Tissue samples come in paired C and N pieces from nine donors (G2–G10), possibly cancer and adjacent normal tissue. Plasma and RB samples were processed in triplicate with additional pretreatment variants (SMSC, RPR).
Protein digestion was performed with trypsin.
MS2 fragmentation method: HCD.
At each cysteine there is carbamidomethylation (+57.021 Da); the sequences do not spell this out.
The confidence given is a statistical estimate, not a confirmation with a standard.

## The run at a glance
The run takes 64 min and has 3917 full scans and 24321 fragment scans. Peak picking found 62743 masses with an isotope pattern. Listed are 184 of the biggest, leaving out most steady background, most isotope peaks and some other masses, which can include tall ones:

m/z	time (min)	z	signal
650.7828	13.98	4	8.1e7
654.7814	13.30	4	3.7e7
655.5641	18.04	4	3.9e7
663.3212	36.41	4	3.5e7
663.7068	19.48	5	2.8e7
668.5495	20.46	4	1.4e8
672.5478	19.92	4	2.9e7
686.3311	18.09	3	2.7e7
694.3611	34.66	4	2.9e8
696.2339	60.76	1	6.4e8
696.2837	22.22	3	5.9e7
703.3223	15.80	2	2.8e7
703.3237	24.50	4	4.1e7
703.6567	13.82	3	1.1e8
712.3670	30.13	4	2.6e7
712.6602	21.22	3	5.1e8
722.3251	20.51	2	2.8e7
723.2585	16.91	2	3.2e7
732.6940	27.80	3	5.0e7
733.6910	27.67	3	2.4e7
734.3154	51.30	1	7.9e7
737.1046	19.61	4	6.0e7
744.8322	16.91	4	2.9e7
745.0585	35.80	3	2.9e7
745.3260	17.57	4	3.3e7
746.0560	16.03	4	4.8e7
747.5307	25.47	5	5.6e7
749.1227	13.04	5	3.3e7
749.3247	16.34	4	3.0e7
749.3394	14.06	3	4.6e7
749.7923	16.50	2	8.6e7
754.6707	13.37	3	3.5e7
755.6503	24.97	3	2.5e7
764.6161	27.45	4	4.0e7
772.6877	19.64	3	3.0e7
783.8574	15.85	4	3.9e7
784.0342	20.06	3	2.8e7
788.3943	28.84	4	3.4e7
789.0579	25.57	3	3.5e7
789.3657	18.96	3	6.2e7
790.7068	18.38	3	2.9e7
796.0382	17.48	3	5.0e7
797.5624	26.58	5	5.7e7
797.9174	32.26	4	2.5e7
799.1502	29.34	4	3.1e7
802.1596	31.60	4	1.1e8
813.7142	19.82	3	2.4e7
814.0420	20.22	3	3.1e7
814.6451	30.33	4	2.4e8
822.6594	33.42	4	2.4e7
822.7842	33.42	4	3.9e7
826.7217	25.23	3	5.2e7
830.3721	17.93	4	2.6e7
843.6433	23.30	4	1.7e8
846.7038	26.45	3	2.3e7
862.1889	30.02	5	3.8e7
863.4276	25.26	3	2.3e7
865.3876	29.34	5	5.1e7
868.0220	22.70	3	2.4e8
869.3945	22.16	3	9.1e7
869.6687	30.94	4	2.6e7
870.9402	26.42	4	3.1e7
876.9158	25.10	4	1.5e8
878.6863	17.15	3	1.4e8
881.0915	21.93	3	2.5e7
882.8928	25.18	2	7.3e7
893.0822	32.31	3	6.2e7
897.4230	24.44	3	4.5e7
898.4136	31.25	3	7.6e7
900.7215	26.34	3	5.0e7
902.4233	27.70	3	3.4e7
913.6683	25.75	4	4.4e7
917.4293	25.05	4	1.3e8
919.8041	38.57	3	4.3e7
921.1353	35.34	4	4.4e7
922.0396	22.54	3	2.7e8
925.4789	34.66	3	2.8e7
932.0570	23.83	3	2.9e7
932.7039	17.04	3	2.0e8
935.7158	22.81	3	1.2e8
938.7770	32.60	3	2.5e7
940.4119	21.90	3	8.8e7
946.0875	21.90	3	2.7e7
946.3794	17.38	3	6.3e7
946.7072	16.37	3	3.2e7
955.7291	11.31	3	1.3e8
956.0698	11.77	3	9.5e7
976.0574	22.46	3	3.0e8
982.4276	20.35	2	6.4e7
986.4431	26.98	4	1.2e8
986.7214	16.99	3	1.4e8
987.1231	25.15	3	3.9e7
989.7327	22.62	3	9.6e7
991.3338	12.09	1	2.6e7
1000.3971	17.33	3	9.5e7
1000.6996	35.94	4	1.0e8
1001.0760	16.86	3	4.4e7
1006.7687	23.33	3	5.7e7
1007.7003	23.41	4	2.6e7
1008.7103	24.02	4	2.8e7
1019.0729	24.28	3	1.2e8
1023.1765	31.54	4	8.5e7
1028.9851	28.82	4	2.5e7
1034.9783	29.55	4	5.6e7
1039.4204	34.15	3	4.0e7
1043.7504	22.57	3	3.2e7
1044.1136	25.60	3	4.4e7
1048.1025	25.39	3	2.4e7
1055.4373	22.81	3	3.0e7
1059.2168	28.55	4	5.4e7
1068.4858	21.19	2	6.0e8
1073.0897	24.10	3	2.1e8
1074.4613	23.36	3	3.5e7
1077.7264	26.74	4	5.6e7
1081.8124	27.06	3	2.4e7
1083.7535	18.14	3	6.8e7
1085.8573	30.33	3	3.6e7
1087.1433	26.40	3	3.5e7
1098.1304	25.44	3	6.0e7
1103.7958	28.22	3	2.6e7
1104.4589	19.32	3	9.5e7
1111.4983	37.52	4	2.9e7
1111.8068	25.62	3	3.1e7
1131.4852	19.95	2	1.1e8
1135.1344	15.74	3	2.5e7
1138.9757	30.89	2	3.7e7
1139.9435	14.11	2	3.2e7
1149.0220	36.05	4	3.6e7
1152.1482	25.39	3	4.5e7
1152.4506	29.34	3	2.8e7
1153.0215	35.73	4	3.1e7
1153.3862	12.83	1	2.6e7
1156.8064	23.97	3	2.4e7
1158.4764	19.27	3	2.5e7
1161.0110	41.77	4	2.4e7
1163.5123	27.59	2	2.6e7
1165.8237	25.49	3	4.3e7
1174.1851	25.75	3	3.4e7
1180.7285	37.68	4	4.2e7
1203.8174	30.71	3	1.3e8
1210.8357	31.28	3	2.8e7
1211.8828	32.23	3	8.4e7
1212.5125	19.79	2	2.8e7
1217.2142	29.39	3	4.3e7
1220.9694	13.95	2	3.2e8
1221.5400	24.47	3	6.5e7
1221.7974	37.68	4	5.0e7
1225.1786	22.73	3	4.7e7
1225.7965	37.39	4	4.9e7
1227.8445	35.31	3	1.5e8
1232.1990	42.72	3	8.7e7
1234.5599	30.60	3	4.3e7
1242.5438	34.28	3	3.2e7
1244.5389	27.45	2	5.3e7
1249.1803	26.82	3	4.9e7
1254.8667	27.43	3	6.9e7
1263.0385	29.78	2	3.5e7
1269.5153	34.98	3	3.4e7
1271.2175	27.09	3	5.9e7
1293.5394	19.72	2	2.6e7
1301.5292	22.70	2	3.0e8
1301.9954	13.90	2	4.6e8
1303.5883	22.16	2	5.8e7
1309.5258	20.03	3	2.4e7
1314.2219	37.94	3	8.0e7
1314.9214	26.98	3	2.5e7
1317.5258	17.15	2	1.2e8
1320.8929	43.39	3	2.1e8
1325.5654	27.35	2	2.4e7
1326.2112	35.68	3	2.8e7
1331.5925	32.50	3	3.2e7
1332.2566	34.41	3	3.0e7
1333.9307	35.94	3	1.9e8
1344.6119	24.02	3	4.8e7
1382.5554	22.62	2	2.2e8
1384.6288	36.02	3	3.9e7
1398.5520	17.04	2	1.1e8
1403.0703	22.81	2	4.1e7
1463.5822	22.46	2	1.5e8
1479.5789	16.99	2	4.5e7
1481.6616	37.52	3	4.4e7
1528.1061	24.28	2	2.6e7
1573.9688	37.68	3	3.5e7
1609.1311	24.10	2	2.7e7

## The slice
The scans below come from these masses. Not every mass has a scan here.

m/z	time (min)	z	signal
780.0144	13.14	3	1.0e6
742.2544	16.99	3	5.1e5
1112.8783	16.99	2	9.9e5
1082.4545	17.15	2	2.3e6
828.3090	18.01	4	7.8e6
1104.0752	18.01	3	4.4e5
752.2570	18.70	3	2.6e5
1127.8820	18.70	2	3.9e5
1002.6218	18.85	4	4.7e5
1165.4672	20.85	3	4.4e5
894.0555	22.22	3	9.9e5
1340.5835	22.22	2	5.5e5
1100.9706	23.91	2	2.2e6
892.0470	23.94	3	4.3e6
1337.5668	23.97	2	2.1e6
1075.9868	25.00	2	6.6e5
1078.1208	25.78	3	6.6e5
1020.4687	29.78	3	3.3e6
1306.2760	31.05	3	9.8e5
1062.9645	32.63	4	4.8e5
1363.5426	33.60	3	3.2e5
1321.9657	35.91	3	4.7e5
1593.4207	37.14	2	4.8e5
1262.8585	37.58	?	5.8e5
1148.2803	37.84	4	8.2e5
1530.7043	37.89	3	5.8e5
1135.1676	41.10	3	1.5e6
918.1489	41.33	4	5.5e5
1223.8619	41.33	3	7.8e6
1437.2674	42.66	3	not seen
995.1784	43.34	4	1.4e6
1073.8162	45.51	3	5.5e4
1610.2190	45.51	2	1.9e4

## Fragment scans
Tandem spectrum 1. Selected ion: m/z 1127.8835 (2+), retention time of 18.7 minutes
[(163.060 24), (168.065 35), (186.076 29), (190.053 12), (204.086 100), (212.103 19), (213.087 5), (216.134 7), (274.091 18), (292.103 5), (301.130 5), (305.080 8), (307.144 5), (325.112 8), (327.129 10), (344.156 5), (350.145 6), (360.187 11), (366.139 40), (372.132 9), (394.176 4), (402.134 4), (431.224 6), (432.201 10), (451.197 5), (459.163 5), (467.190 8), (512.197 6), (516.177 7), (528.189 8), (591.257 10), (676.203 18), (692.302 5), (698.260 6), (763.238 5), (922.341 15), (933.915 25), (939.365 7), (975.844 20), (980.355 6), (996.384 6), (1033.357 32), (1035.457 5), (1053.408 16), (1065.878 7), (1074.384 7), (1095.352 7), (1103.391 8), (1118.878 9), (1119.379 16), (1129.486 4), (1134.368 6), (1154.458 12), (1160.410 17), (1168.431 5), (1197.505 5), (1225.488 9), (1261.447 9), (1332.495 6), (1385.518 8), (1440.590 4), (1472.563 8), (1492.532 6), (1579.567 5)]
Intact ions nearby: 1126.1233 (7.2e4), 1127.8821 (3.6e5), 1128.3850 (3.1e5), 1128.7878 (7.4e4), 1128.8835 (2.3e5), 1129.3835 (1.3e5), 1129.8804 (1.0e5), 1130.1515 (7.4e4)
Peak assignments: b1 190.053, b2 305.080, y2 307.144, DPN internal 327.129, PNC internal 372.132, y3 394.176, b3 402.134, PNCS internal 459.163, b4 516.177, b5 676.203, b6 763.238, y18++ 975.844, y19++ 1033.357, b9 1095.352, y10 1103.391, parent-H2O++ 1118.878, parent-NH3++ 1119.379, b10-H2O 1134.368, y11 1160.410, y12 1261.447, y13 1332.495, y14 1492.532, y15 1579.567
Interpretation: [Acetyl]-M[Oxidation]DPNCSCATGGSCSCASSCK [confident]

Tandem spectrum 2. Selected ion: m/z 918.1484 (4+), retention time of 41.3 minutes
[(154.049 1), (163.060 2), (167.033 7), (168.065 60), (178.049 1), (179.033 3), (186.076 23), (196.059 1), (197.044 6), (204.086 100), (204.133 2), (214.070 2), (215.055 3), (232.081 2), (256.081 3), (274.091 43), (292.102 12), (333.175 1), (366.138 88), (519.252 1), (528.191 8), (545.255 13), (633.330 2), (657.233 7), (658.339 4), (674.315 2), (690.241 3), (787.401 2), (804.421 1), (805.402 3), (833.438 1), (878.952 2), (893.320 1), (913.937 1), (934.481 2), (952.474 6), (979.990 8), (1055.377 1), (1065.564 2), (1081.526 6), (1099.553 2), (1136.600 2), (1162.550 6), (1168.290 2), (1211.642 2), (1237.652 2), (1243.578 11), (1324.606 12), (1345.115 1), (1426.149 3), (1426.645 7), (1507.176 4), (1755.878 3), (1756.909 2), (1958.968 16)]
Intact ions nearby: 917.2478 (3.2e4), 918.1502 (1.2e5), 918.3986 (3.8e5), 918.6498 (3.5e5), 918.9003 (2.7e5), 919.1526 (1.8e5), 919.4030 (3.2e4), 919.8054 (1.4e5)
Peak assignments: HexNAc-2H2O oxonium 168.065, HexNAc-H2O oxonium 186.076, HexNAc oxonium 204.086, y2 204.133, NeuAc-H2O oxonium 274.091, NeuAc oxonium 292.102, y3 333.175, HexHexNAc oxonium 366.138, b5 519.252, Hex2HexNAc oxonium 528.191, y5 545.255, HexHexNAcNeuAc oxonium 657.233, y6 658.339, b7-NH3 674.315, b8-NH3 787.401, b8 804.421, y7 805.402, y8 952.474, Y1++ 979.990, y9 1065.564, b10-NH3 1081.526, y10 1136.600, Y3++ 1162.550, b11 1211.642, y11 1237.652, Y4++ 1243.578, Y5++ 1324.606, Y0 1755.878, Y1 1958.968
Interpretation: YLGN[Glycan:HexNAc4Hex5NeuAc1]ATAIFFLPDEGK [probable]

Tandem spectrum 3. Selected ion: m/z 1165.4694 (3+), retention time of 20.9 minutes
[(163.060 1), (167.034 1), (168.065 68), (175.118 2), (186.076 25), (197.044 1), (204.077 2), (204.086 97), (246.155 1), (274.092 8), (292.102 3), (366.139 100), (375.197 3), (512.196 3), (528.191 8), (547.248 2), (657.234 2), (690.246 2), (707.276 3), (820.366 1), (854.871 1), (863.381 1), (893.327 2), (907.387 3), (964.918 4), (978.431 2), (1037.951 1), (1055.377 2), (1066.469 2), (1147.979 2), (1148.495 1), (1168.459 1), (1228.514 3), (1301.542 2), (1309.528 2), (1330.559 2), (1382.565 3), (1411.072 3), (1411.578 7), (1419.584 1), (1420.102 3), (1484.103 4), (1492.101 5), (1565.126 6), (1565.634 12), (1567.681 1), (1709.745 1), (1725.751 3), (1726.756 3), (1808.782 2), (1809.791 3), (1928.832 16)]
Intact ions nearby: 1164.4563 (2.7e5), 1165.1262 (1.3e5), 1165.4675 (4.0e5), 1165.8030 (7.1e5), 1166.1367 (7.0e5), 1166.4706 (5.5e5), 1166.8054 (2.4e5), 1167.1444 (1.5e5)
Peak assignments: HexNAc-2H2O oxonium 168.065, y1 175.118, HexNAc-H2O oxonium 186.076, HexNAc oxonium 204.086, y2 246.155, HexHexNAc oxonium 366.139, y3 375.197, HexHexNAcFuc oxonium 512.196, Hex2HexNAc oxonium 528.191, y5 547.248, y6-NH3 690.246, y6 707.276, y7 820.366, Y0++ 863.381, y8 907.387, Y1++ 964.918, y9 978.431, Y1+Fuc++ 1037.951, Y2++ 1066.469, Y4++ 1228.514, Y5++ 1309.528, Y0 1725.751, Y0 iso1 1726.756, Y1 1928.832
Interpretation: LTSCATNASICGDEAR carrying about 1769 Da of N-glycan of unsettled composition [probable]

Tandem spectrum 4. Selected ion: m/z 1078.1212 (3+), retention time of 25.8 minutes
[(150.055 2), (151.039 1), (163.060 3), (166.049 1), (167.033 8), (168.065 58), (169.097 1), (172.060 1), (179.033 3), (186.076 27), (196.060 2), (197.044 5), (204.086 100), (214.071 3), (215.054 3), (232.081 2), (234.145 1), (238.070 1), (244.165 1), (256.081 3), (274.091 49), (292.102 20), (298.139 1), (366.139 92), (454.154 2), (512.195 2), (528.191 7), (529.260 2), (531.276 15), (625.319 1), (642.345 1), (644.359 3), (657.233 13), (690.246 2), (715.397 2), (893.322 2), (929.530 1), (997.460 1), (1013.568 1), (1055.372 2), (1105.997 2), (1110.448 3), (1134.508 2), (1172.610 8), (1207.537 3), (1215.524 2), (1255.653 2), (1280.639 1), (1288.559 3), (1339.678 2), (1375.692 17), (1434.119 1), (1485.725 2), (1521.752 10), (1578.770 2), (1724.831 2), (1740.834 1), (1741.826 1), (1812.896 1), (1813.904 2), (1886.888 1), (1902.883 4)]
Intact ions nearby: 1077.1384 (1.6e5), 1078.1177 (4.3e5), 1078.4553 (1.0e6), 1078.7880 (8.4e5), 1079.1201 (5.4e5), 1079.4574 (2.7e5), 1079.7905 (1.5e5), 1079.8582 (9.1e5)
Peak assignments: HexNAc-2H2O oxonium 168.065, PA internal 169.097, HexNAc-H2O oxonium 186.076, HexNAc oxonium 204.086, y2 234.145, NeuAc-H2O oxonium 274.091, NeuAc oxonium 292.102, PAE internal 298.139, HexHexNAc oxonium 366.139, HexHexNAcFuc oxonium 512.195, Hex2HexNAc oxonium 528.191, b5 529.260, y5 531.276, b6-NH3 625.319, b6 642.345, y6 644.359, HexHexNAcNeuAc oxonium 657.233, y7 715.397, y9 929.530, Y0 1172.610, Y1 1375.692, Y1+Fuc 1521.752, Y2 1578.770, Y2+Fuc 1724.831, Y3 1740.834, Y3 iso1 1741.826, Y4 1902.883
Interpretation: N[Glycan:HexNAc4Hex5Fuc1NeuAc1]ETLALPAESK [probable]

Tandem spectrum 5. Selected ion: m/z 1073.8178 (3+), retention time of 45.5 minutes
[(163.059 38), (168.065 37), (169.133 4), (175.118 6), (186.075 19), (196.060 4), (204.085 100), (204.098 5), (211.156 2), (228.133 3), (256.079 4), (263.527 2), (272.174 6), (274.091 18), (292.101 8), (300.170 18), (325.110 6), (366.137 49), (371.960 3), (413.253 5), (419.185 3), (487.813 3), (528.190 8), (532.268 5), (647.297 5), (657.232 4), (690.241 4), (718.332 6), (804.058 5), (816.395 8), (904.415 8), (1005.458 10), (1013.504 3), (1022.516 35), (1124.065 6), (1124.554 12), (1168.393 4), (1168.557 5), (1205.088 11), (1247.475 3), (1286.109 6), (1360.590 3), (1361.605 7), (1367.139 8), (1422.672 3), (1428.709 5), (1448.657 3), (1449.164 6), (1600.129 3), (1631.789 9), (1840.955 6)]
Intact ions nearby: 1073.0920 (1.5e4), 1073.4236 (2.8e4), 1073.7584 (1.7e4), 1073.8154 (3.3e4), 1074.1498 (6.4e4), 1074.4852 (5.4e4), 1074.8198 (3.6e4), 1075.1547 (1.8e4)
Peak assignments: HexNAc-2H2O oxonium 168.065, y1 175.118, HexNAc-H2O oxonium 186.075, HexNAc oxonium 204.085, NL internal 228.133, a2 272.174, b2 300.170, HexHexNAc oxonium 366.137, b3 413.253, y3 419.185, Hex2HexNAc oxonium 528.190, y4 532.268, y5 647.297, y6 718.332, y7 904.415, y8 1005.458, Y1++ 1022.516, Y2++ 1124.065, Y3++ 1205.088, Y4++ 1286.109, Y5++ 1367.139, y12 1428.709, Y0 1840.955
Interpretation: LWLPVNLTWADLEDR plus an N-glycan near 1378 Da; its composition is open [probable]

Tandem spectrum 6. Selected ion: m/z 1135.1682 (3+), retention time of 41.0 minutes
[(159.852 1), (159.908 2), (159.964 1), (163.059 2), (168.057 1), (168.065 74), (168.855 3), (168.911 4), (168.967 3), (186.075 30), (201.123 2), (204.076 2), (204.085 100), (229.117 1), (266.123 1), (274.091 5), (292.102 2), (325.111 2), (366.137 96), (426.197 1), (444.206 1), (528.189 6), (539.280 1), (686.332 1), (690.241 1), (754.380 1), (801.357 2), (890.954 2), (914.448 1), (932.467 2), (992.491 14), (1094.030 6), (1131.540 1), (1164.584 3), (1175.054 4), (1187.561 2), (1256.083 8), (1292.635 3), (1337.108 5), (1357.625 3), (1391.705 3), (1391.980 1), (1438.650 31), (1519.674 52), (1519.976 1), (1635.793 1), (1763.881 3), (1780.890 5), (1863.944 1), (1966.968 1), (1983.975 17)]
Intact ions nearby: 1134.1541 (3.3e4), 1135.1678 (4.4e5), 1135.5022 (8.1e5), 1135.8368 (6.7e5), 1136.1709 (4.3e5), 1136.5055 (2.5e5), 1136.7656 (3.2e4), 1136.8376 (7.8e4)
Peak assignments: HexNAc-2H2O oxonium 168.065, HexNAc-H2O oxonium 186.075, a2 201.123, HexNAc oxonium 204.085, b2 229.117, HQ internal 266.123, HexHexNAc oxonium 366.137, b4-H2O 426.197, b4 444.206, Hex2HexNAc oxonium 528.189, b5-H2O 539.280, b6 686.332, y6 754.380, b7 801.357, Y0++ 890.954, b8 914.448, Y1++ 992.491, Y2++ 1094.030, b10 1164.584, Y3++ 1175.054, Y4++ 1256.083, b11 1292.635, Y5++ 1337.108, b12 1391.705, Y0 1780.890, Y1 1983.975
Interpretation: DLQSLEDILHQVENK plus an N-glycan near 1623 Da; its composition is open [probable]

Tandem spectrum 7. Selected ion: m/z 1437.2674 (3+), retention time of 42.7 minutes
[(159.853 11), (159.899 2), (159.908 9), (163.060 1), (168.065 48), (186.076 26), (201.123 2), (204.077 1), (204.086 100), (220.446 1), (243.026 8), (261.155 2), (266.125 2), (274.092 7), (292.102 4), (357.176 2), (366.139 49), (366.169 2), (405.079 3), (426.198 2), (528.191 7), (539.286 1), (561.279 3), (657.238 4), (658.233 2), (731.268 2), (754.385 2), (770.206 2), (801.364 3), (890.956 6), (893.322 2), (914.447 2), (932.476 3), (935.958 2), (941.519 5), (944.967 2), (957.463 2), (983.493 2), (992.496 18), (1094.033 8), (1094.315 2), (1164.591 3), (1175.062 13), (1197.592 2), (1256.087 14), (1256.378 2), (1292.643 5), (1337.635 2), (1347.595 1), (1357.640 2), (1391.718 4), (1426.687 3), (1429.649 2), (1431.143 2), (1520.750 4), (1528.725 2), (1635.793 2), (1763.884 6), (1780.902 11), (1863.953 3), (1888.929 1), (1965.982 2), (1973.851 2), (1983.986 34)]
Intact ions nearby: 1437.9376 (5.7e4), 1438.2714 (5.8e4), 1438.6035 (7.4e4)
Peak assignments: HexNAc-2H2O oxonium 168.065, HexNAc-H2O oxonium 186.076, a2 201.123, HexNAc oxonium 204.086, y2 261.155, HQ internal 266.125, NeuAc-H2O oxonium 274.092, NeuAc oxonium 292.102, b3 357.176, HexHexNAc oxonium 366.139, b4-H2O 426.198, Hex2HexNAc oxonium 528.191, b5-H2O 539.286, HexHexNAcNeuAc oxonium 657.238, y6 754.385, b7 801.364, Y0++ 890.956, b8 914.447, Y1++ 992.496, Y2++ 1094.033, b10 1164.591, Y3++ 1175.062, Y4++ 1256.087, b11 1292.643, b12 1391.718, b13 1520.750, Y0 1780.902, Y1 1983.986
Interpretation: DLQSLEDILHQVEN[Glycan:HexNAc4Hex7NeuAc2]K [probable]

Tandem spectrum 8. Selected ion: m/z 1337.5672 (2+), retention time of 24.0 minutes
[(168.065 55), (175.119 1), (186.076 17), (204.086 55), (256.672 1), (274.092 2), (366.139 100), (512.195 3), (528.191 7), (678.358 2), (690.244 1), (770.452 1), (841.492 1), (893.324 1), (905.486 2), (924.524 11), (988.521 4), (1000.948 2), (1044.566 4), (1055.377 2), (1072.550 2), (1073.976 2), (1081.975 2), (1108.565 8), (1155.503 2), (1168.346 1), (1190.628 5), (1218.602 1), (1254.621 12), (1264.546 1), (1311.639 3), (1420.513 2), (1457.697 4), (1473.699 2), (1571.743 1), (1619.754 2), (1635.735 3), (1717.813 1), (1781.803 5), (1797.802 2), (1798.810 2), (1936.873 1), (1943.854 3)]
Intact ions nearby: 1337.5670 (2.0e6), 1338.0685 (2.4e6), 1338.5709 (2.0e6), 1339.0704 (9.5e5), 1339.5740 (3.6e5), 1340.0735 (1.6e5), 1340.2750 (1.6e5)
Peak assignments: HexNAc-2H2O oxonium 168.065, y1 175.119, HexNAc-H2O oxonium 186.076, HexNAc oxonium 204.086, HexHexNAc oxonium 366.139, HexHexNAcFuc oxonium 512.195, Hex2HexNAc oxonium 528.191, y6 678.358, Y0 905.486, Y1 1108.565, Y1+Fuc 1254.621, Y2 1311.639, Y2+Fuc 1457.697, Y3 1473.699, Y4 1635.735, Y5 1797.802, Y5 iso1 1798.810
Interpretation: N[Glycan:HexNAc4Hex5Fuc1]ISVM[Oxidation]LGR [probable]

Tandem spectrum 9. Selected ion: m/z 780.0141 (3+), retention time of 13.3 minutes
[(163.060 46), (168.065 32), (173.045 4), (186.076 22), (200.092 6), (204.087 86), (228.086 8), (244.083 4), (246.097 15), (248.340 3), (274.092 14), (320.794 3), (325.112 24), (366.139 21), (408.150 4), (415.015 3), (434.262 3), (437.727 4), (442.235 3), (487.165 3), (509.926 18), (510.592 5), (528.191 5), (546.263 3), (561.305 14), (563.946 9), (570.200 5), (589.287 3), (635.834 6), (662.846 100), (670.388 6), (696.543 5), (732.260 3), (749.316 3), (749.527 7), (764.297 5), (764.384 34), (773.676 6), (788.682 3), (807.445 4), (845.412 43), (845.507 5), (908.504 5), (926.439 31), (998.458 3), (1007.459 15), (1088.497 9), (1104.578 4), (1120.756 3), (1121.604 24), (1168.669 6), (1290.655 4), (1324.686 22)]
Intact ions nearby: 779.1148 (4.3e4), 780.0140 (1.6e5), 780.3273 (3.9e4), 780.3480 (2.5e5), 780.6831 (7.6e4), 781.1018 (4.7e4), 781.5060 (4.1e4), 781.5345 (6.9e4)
Peak assignments: HexNAc-2H2O oxonium 168.065, HexNAc-H2O oxonium 186.076, HexNAc oxonium 204.087, HexHexNAc oxonium 366.139, y4 434.262, b8++ 437.727, Y1+++ 442.235, Y2+++ 509.926, Hex2HexNAc oxonium 528.191, Y0++ 561.305, Y3+++ 563.946, b5 589.287, Y1++ 662.846, y6 670.388, Y2++ 764.384, y7 807.445, Y3++ 845.412, y8 908.504, Y4++ 926.439, Y5++ 1007.459, Y0 1121.604, Y1 1324.686
Interpretation: N[Glycan:HexNAc2Hex5]VTHHVSVTK [probable]

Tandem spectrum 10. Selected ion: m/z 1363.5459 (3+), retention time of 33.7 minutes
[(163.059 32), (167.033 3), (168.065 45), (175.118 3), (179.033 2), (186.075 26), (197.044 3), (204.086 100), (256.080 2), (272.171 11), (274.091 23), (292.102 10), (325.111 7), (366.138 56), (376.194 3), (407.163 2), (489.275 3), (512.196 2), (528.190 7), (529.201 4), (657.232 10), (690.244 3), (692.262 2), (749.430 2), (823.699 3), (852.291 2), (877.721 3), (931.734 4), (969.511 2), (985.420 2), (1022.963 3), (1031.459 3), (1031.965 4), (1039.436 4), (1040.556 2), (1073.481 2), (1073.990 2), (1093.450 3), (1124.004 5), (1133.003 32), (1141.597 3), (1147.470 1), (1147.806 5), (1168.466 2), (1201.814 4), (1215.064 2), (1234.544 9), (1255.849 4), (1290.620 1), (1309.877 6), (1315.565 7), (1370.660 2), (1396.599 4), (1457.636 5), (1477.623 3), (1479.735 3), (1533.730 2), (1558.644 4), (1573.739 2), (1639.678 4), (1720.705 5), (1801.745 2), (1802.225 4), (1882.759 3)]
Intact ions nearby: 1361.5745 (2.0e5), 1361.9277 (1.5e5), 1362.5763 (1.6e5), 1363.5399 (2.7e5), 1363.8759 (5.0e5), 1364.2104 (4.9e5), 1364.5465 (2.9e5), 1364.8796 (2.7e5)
Peak assignments: HexNAc-2H2O oxonium 168.065, y1 175.118, HexNAc-H2O oxonium 186.075, HexNAc oxonium 204.086, HexHexNAc oxonium 366.138, y4 376.194, y5 489.275, Hex2HexNAc oxonium 528.190, b4 529.201, b5 692.262, y7 749.430, y9 969.511, Y5+++ 985.420, Y0++ 1031.459, Y0++ iso1 1031.965, y10 1040.556, Y1++ 1133.003, y11 1141.597, Y2++ 1234.544, Y3++ 1315.565, y13 1370.660, Y4++ 1396.599, Y5++ 1477.623, y14 1533.730
Interpretation: EDFHYNDTAGYFIIGGSR plus an N-glycan near 2027 Da; its composition is open [probable]

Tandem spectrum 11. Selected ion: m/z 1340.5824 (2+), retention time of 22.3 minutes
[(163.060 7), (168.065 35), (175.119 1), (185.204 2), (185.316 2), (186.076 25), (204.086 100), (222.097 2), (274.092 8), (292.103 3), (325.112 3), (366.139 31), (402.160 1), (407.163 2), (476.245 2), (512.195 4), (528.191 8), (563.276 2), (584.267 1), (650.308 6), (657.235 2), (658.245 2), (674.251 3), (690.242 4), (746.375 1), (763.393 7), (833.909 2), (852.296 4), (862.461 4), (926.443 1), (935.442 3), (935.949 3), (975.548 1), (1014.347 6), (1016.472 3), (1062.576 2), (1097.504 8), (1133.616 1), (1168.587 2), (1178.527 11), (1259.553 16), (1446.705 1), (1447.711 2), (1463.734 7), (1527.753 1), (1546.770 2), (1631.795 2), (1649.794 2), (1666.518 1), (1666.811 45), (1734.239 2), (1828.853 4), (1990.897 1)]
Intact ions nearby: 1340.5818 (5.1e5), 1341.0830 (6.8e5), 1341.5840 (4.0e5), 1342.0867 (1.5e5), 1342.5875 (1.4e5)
Peak assignments: HexNAc-2H2O oxonium 168.065, HexNAc-H2O oxonium 186.076, HexNAc oxonium 204.086, HexHexNAc oxonium 366.139, b4 402.160, y4 476.245, Hex2HexNAc oxonium 528.191, y5 563.276, b6-H2O 584.267, y6 650.308, y7 763.393, Y1++ 833.909, y8 862.461, Y2++ 935.442, Y2++ iso1 935.949, y9 975.548, Y3++ 1016.472, y10 1062.576, Y4++ 1097.504, y11 1133.616, Y5++ 1178.527, Y0 1463.734, Y1 1666.811
Interpretation: SENASLVLSSSNQK plus an N-glycan near 1216 Da; its composition is open [probable]

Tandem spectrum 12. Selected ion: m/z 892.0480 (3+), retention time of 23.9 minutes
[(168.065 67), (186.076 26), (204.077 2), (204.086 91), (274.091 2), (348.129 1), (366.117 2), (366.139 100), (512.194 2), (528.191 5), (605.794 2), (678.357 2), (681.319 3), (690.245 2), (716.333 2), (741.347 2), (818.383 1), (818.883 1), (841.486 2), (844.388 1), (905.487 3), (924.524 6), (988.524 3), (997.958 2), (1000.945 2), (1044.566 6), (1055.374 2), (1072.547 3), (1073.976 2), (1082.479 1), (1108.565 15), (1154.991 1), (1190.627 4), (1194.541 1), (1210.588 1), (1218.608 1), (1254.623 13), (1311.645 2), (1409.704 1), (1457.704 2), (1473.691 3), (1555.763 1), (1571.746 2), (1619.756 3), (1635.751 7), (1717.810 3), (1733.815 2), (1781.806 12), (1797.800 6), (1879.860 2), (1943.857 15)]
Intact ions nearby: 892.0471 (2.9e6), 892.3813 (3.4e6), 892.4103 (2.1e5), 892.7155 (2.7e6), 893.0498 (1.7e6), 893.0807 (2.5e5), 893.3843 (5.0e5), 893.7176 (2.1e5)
Peak assignments: none made
Interpretation: no reliable match

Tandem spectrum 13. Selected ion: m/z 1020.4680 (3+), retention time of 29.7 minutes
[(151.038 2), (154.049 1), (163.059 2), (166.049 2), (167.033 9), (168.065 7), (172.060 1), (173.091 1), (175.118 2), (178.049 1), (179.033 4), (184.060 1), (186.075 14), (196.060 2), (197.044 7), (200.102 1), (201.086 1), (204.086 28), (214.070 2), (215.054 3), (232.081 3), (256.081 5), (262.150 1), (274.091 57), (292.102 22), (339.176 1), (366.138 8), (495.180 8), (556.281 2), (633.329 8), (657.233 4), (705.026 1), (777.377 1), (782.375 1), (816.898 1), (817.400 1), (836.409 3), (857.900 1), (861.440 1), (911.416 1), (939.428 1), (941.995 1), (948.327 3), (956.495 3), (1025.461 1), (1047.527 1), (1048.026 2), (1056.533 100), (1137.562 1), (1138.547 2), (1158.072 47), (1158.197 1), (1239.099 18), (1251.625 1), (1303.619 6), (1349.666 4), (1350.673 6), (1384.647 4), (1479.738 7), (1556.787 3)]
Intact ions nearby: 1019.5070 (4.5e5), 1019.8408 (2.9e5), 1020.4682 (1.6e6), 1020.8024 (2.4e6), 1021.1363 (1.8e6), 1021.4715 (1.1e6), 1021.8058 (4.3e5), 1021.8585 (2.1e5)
Peak assignments: HexNAc-2H2O oxonium 168.065, a2 173.091, y1 175.118, HexNAc-H2O oxonium 186.075, AQ internal 200.102, b2 201.086, HexNAc oxonium 204.086, y2 262.150, NeuAc-H2O oxonium 274.091, NeuAc oxonium 292.102, HexHexNAc oxonium 366.138, b6 556.281, y6 633.329, HexHexNAcNeuAc oxonium 657.233, b8 782.375, y8 861.440, b9 911.416, y18++ 956.495, b10 1025.461, Y0++ 1056.533, b11 1138.547, Y1++ 1158.072, b12 1251.625, b14 1479.738, y14 1556.787
Interpretation: AEAGARPEENLILDAQATSR plus O-linked sugar of composition HexNAc1Hex1NeuAc2 (+947.323 Da), site not determined [probable]

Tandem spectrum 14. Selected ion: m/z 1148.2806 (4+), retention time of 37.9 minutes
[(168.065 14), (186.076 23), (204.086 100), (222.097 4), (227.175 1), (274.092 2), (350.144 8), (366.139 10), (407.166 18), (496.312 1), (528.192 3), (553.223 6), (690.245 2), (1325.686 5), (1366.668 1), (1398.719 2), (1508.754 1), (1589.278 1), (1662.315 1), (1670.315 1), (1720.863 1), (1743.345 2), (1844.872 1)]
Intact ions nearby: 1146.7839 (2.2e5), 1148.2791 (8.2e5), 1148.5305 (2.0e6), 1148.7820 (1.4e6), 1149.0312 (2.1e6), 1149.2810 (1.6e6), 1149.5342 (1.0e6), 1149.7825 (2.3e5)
Peak assignments: none made
Interpretation: none found

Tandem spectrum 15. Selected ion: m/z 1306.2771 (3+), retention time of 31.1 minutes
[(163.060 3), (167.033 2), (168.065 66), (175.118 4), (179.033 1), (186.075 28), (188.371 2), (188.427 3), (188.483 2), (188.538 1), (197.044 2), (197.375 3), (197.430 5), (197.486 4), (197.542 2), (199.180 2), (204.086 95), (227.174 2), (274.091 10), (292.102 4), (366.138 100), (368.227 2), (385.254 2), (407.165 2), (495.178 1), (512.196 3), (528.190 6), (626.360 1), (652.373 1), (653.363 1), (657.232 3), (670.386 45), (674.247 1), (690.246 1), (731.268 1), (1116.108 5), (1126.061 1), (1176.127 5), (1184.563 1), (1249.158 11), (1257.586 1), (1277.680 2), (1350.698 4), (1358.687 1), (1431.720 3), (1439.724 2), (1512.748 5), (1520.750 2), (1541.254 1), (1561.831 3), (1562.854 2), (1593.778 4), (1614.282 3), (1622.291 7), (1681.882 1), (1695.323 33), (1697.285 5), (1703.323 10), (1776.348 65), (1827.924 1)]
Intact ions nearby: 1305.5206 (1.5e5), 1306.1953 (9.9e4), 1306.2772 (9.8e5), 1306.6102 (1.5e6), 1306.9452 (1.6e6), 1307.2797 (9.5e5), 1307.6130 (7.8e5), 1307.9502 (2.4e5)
Peak assignments: HexNAc-2H2O oxonium 168.065, y1 175.118, HexNAc-H2O oxonium 186.075, a2 199.180, HexNAc oxonium 204.086, b2 227.174, HexHexNAc oxonium 366.138, y3-NH3 368.227, y3 385.254, HexHexNAcFuc oxonium 512.196, Hex2HexNAc oxonium 528.190, y6-H2O 652.373, y6-NH3 653.363, y6 670.386, Y1++ 1176.127, Y1+Fuc++ 1249.158, Y2++ 1277.680, Y2+Fuc++ 1350.698, Y3++ 1358.687, Y4++ 1439.724, Y5++ 1520.750
Interpretation: IIVPLNNRENISDPTSPLR with an N-glycan of about 1769 Da, composition not settled [probable]

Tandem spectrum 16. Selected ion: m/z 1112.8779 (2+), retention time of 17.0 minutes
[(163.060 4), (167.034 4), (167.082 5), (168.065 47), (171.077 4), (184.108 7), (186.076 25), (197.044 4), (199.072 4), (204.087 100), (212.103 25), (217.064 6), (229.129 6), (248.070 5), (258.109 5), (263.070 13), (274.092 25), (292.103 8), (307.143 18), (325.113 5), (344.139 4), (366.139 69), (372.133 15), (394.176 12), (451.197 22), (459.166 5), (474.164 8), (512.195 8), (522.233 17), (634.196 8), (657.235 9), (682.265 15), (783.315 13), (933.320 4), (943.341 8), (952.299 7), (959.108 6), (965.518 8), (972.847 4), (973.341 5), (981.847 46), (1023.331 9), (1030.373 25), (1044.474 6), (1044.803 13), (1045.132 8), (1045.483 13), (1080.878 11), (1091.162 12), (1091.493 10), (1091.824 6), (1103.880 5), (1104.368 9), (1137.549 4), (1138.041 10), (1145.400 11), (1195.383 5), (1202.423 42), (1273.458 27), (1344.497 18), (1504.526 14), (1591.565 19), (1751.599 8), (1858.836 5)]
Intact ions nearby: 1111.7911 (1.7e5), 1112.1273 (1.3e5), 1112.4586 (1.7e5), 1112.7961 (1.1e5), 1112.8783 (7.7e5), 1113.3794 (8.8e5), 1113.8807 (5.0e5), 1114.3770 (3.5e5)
Peak assignments: PN-CO internal 184.108, b2-CH4SO 199.072, PN internal 212.103, CS internal 248.070, b2 263.070, y2 307.143, PNC internal 372.133, y3 394.176, y4 451.197, PNCS internal 459.166, b4 474.164, y5 522.233, b5 634.196, y6 682.265, y7 783.315, y17++ 933.320, y8 943.341, b8 952.299, y18-H2O++ 972.847, y18-NH3++ 973.341, y18++ 981.847, b9 1023.331, y9 1030.373, parent-CH4SO++ 1080.878, parent-H2O++ 1103.880, parent-NH3++ 1104.368, y10 1145.400, b11 1195.383, y11 1202.423, y12 1273.458, y13 1344.497, y14 1504.526, y15 1591.565, y16 1751.599
Interpretation: M[Oxidation]DPNCSCAAGDSCTCAGSCK [confident]

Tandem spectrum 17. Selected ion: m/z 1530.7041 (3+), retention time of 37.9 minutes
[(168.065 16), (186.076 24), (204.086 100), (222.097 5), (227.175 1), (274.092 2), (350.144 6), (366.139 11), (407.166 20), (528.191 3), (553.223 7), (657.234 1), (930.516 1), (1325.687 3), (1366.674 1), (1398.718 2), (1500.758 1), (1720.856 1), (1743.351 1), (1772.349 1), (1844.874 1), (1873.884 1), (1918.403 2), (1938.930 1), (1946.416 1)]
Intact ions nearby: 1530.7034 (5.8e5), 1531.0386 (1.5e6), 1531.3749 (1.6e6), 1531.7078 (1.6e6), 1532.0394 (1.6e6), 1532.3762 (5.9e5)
Peak assignments: none made
Interpretation: no reliable match

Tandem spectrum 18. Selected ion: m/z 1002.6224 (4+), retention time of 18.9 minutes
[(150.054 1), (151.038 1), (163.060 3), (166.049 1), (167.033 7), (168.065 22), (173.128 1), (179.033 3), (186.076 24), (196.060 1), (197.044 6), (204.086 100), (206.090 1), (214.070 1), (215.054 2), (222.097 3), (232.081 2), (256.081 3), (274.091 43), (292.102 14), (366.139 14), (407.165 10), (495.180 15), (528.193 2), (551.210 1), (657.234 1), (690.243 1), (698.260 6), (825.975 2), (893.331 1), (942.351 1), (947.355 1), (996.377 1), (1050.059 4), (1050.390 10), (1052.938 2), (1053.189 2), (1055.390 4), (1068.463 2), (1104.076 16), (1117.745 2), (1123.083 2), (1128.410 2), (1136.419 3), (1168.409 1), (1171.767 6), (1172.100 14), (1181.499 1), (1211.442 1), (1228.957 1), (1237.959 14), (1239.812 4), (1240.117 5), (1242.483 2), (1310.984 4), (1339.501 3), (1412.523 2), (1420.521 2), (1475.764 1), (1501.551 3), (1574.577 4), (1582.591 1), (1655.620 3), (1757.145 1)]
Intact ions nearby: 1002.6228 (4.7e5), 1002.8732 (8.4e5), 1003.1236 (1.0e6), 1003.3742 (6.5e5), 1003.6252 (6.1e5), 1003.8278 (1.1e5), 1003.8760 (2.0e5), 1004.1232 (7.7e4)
Peak assignments: none made
Interpretation: no reliable match

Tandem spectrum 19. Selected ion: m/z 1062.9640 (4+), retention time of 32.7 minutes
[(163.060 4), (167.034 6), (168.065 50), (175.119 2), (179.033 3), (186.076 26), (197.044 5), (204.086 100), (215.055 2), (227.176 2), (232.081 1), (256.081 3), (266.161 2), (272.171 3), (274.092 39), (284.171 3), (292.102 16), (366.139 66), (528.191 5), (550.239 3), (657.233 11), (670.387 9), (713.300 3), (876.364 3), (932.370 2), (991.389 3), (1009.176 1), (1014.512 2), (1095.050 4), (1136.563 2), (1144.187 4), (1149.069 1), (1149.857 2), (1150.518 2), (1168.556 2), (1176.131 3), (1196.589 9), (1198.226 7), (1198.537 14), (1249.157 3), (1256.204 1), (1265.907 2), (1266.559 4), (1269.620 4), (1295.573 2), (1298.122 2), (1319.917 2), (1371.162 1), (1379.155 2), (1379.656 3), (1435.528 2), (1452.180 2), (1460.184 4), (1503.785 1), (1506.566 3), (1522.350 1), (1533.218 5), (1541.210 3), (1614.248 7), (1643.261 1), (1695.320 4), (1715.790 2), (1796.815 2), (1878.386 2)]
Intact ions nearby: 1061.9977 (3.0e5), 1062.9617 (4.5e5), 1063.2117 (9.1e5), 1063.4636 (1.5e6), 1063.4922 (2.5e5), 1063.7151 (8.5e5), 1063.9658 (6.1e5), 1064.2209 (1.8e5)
Peak assignments: none made
Interpretation: no confident match

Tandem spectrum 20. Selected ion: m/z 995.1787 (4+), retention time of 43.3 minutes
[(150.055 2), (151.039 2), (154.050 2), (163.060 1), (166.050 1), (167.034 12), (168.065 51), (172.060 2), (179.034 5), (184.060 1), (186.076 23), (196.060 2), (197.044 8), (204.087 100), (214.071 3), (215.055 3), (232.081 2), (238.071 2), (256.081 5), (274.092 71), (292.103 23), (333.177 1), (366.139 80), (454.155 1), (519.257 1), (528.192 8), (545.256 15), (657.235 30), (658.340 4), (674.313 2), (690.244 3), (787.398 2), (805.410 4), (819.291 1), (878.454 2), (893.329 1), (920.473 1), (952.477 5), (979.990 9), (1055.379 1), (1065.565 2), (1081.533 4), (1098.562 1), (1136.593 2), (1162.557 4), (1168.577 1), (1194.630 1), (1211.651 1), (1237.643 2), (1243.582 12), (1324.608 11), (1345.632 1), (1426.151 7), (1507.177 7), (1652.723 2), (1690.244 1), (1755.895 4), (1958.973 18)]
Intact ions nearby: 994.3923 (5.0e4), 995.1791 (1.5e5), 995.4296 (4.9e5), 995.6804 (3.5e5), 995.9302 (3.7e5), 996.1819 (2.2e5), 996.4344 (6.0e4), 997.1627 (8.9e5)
Peak assignments: HexNAc-2H2O oxonium 168.065, HexNAc-H2O oxonium 186.076, HexNAc oxonium 204.087, NeuAc-H2O oxonium 274.092, NeuAc oxonium 292.103, y3 333.177, HexHexNAc oxonium 366.139, b5 519.257, Hex2HexNAc oxonium 528.192, y5 545.256, HexHexNAcNeuAc oxonium 657.235, y6 658.340, b7-NH3 674.313, b8-NH3 787.398, y7 805.410, Y0++ 878.454, y8 952.477, Y1++ 979.990, y9 1065.565, b10-NH3 1081.533, b10 1098.562, y10 1136.593, Y3++ 1162.557, b11-NH3 1194.630, b11 1211.651, y11 1237.643, Y4++ 1243.582, Y5++ 1324.608, Y0 1755.895, Y1 1958.973
Interpretation: YLGNATAIFFLPDEGK with an N-glycan of about 2222 Da, composition not settled [probable]

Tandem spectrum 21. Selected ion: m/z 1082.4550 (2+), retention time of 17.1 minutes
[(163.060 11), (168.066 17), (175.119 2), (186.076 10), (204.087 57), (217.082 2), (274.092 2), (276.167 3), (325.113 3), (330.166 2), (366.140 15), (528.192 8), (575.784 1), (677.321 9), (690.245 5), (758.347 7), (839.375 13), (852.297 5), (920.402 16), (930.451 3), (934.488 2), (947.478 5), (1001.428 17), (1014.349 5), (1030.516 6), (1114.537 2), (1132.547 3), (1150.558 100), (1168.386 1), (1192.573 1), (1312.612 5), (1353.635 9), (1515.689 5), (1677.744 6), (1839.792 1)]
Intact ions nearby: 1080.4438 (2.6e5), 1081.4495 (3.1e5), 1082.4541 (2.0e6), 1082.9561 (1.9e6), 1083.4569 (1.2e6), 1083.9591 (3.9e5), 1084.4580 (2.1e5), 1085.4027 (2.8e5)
Peak assignments: HexNAc-2H2O oxonium 168.066, y1 175.119, HexNAc-H2O oxonium 186.076, HexNAc oxonium 204.087, b2 217.082, y2 276.167, b3 330.166, HexHexNAc oxonium 366.140, Hex2HexNAc oxonium 528.192, Y1++ 575.784, Y2++ 677.321, Y3++ 758.347, Y4++ 839.375, Y5++ 920.402, Y0 947.478, Y1 1150.558, Y2 1353.635, Y3 1515.689, Y4 1677.744, Y5 1839.792
Interpretation: SELVN[Glycan:HexNAc2Hex5]ETR [probable]

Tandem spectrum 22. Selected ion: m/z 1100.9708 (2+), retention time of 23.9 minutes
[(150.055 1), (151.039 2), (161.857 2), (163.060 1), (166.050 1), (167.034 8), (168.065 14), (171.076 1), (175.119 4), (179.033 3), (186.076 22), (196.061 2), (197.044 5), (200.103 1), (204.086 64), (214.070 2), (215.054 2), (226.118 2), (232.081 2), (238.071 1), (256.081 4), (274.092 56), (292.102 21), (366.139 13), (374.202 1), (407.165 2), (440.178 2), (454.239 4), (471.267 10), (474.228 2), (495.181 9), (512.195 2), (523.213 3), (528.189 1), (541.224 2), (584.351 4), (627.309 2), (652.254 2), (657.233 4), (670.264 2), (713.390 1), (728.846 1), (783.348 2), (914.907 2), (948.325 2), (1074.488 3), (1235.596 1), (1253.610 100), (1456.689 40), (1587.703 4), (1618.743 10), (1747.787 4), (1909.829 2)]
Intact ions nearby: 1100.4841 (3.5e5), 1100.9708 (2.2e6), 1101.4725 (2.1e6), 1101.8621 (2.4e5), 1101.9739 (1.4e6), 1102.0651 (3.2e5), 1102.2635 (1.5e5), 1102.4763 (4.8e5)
Peak assignments: none made
Interpretation: unassigned

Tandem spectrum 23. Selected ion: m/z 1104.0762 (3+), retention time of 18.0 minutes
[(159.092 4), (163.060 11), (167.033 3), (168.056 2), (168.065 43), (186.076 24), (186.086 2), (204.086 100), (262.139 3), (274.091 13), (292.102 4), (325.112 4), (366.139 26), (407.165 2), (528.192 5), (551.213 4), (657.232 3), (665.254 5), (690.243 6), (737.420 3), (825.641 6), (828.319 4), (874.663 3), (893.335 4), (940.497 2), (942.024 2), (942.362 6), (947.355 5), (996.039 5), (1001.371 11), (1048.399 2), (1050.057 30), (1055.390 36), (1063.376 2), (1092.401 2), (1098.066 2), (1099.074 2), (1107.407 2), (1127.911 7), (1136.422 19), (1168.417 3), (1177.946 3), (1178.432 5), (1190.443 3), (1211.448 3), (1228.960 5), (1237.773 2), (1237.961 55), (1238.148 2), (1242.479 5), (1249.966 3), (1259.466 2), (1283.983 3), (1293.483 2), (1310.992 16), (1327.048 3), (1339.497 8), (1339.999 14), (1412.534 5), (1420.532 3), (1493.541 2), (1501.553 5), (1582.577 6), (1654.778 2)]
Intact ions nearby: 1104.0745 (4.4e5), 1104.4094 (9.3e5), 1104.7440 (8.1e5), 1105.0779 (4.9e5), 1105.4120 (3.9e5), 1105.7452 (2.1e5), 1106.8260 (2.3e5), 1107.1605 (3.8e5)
Peak assignments: W immonium 159.092, HexNAc-2H2O oxonium 168.065, HexNAc-H2O oxonium 186.076, GQ internal 186.086, HexNAc oxonium 204.086, y2 262.139, HexHexNAc oxonium 366.139, Hex2HexNAc oxonium 528.192, y4 551.213, y5 665.254, Y1+++ 825.641, y6 828.319, Y2+++ 893.335, Y2+Fuc+++ 942.024, Y2+Fuc+++ iso1 942.362, Y3+++ 947.355, Y4+++ 1001.371, y8 1048.399, Y5+++ 1055.390, b17++ 1063.376, Y0++ 1136.422, Y1++ 1237.961, y10 1242.479, Y1+Fuc++ 1310.992, Y2++ 1339.497, Y2++ iso1 1339.999, Y2+Fuc++ 1412.534, Y3++ 1420.532, Y4++ 1501.553, Y5++ 1582.577
Interpretation: WGQNCSCHHGGYYNCEDK carrying about 1038 Da of N-glycan of unsettled composition [probable]

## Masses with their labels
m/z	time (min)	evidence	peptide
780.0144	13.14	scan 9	N[Glycan:HexNAc2Hex5]VTHHVSVTK
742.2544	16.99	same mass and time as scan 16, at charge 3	M[Oxidation]DPNCSCAAGDSCTCAGSCK
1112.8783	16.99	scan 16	M[Oxidation]DPNCSCAAGDSCTCAGSCK
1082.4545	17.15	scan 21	SELVN[Glycan:HexNAc2Hex5]ETR
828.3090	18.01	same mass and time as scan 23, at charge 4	WGQNCSCHHGGYYNCEDK carrying about 1038 Da of N-glycan of unsettled composition
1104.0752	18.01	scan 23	WGQNCSCHHGGYYNCEDK, glycosylated (about 1038 Da of glycan, composition uncertain)
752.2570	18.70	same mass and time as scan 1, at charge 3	[Acetyl]-M[Oxidation]DPNCSCATGGSCSCASSCK
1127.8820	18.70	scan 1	[Acetyl]-M[Oxidation]DPNCSCATGGSCSCASSCK
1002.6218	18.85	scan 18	unlabelled
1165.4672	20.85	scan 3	LTSCATNASICGDEAR plus an N-glycan near 1769 Da; its composition is open
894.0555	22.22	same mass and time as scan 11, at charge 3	SENASLVLSSSNQK carrying about 1216 Da of N-glycan of unsettled composition
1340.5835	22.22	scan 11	SENASLVLSSSNQK, glycosylated (about 1216 Da of glycan, composition uncertain)
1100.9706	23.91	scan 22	unlabelled
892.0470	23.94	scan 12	unlabelled
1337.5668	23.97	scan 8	N[Glycan:HexNAc4Hex5Fuc1]ISVM[Oxidation]LGR
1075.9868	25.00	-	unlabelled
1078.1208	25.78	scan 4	N[Glycan:HexNAc4Hex5Fuc1NeuAc1]ETLALPAESK
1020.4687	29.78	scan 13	AEAGARPEENLILDAQATSR with O-linked sugar of composition HexNAc1Hex1NeuAc2 (+947.323 Da); the site is not settled
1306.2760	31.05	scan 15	IIVPLNNRENISDPTSPLR, glycosylated (about 1769 Da of glycan, composition uncertain)
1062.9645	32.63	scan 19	unlabelled
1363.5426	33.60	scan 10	EDFHYNDTAGYFIIGGSR plus an N-glycan near 2027 Da; its composition is open
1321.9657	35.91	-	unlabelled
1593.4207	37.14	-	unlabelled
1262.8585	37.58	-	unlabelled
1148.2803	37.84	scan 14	unlabelled
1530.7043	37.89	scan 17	unlabelled
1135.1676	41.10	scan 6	DLQSLEDILHQVENK with an N-glycan of about 1623 Da, composition not settled
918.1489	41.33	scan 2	YLGN[Glycan:HexNAc4Hex5NeuAc1]ATAIFFLPDEGK
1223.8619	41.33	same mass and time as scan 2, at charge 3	YLGN[Glycan:HexNAc4Hex5NeuAc1]ATAIFFLPDEGK
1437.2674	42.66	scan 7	DLQSLEDILHQVEN[Glycan:HexNAc4Hex7NeuAc2]K
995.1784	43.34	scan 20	YLGNATAIFFLPDEGK with an N-glycan of about 2222 Da, composition not settled
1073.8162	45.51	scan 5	LWLPVNLTWADLEDR, glycosylated (about 1378 Da of glycan, composition uncertain)
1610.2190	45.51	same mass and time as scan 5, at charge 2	LWLPVNLTWADLEDR plus an N-glycan near 1378 Da; its composition is open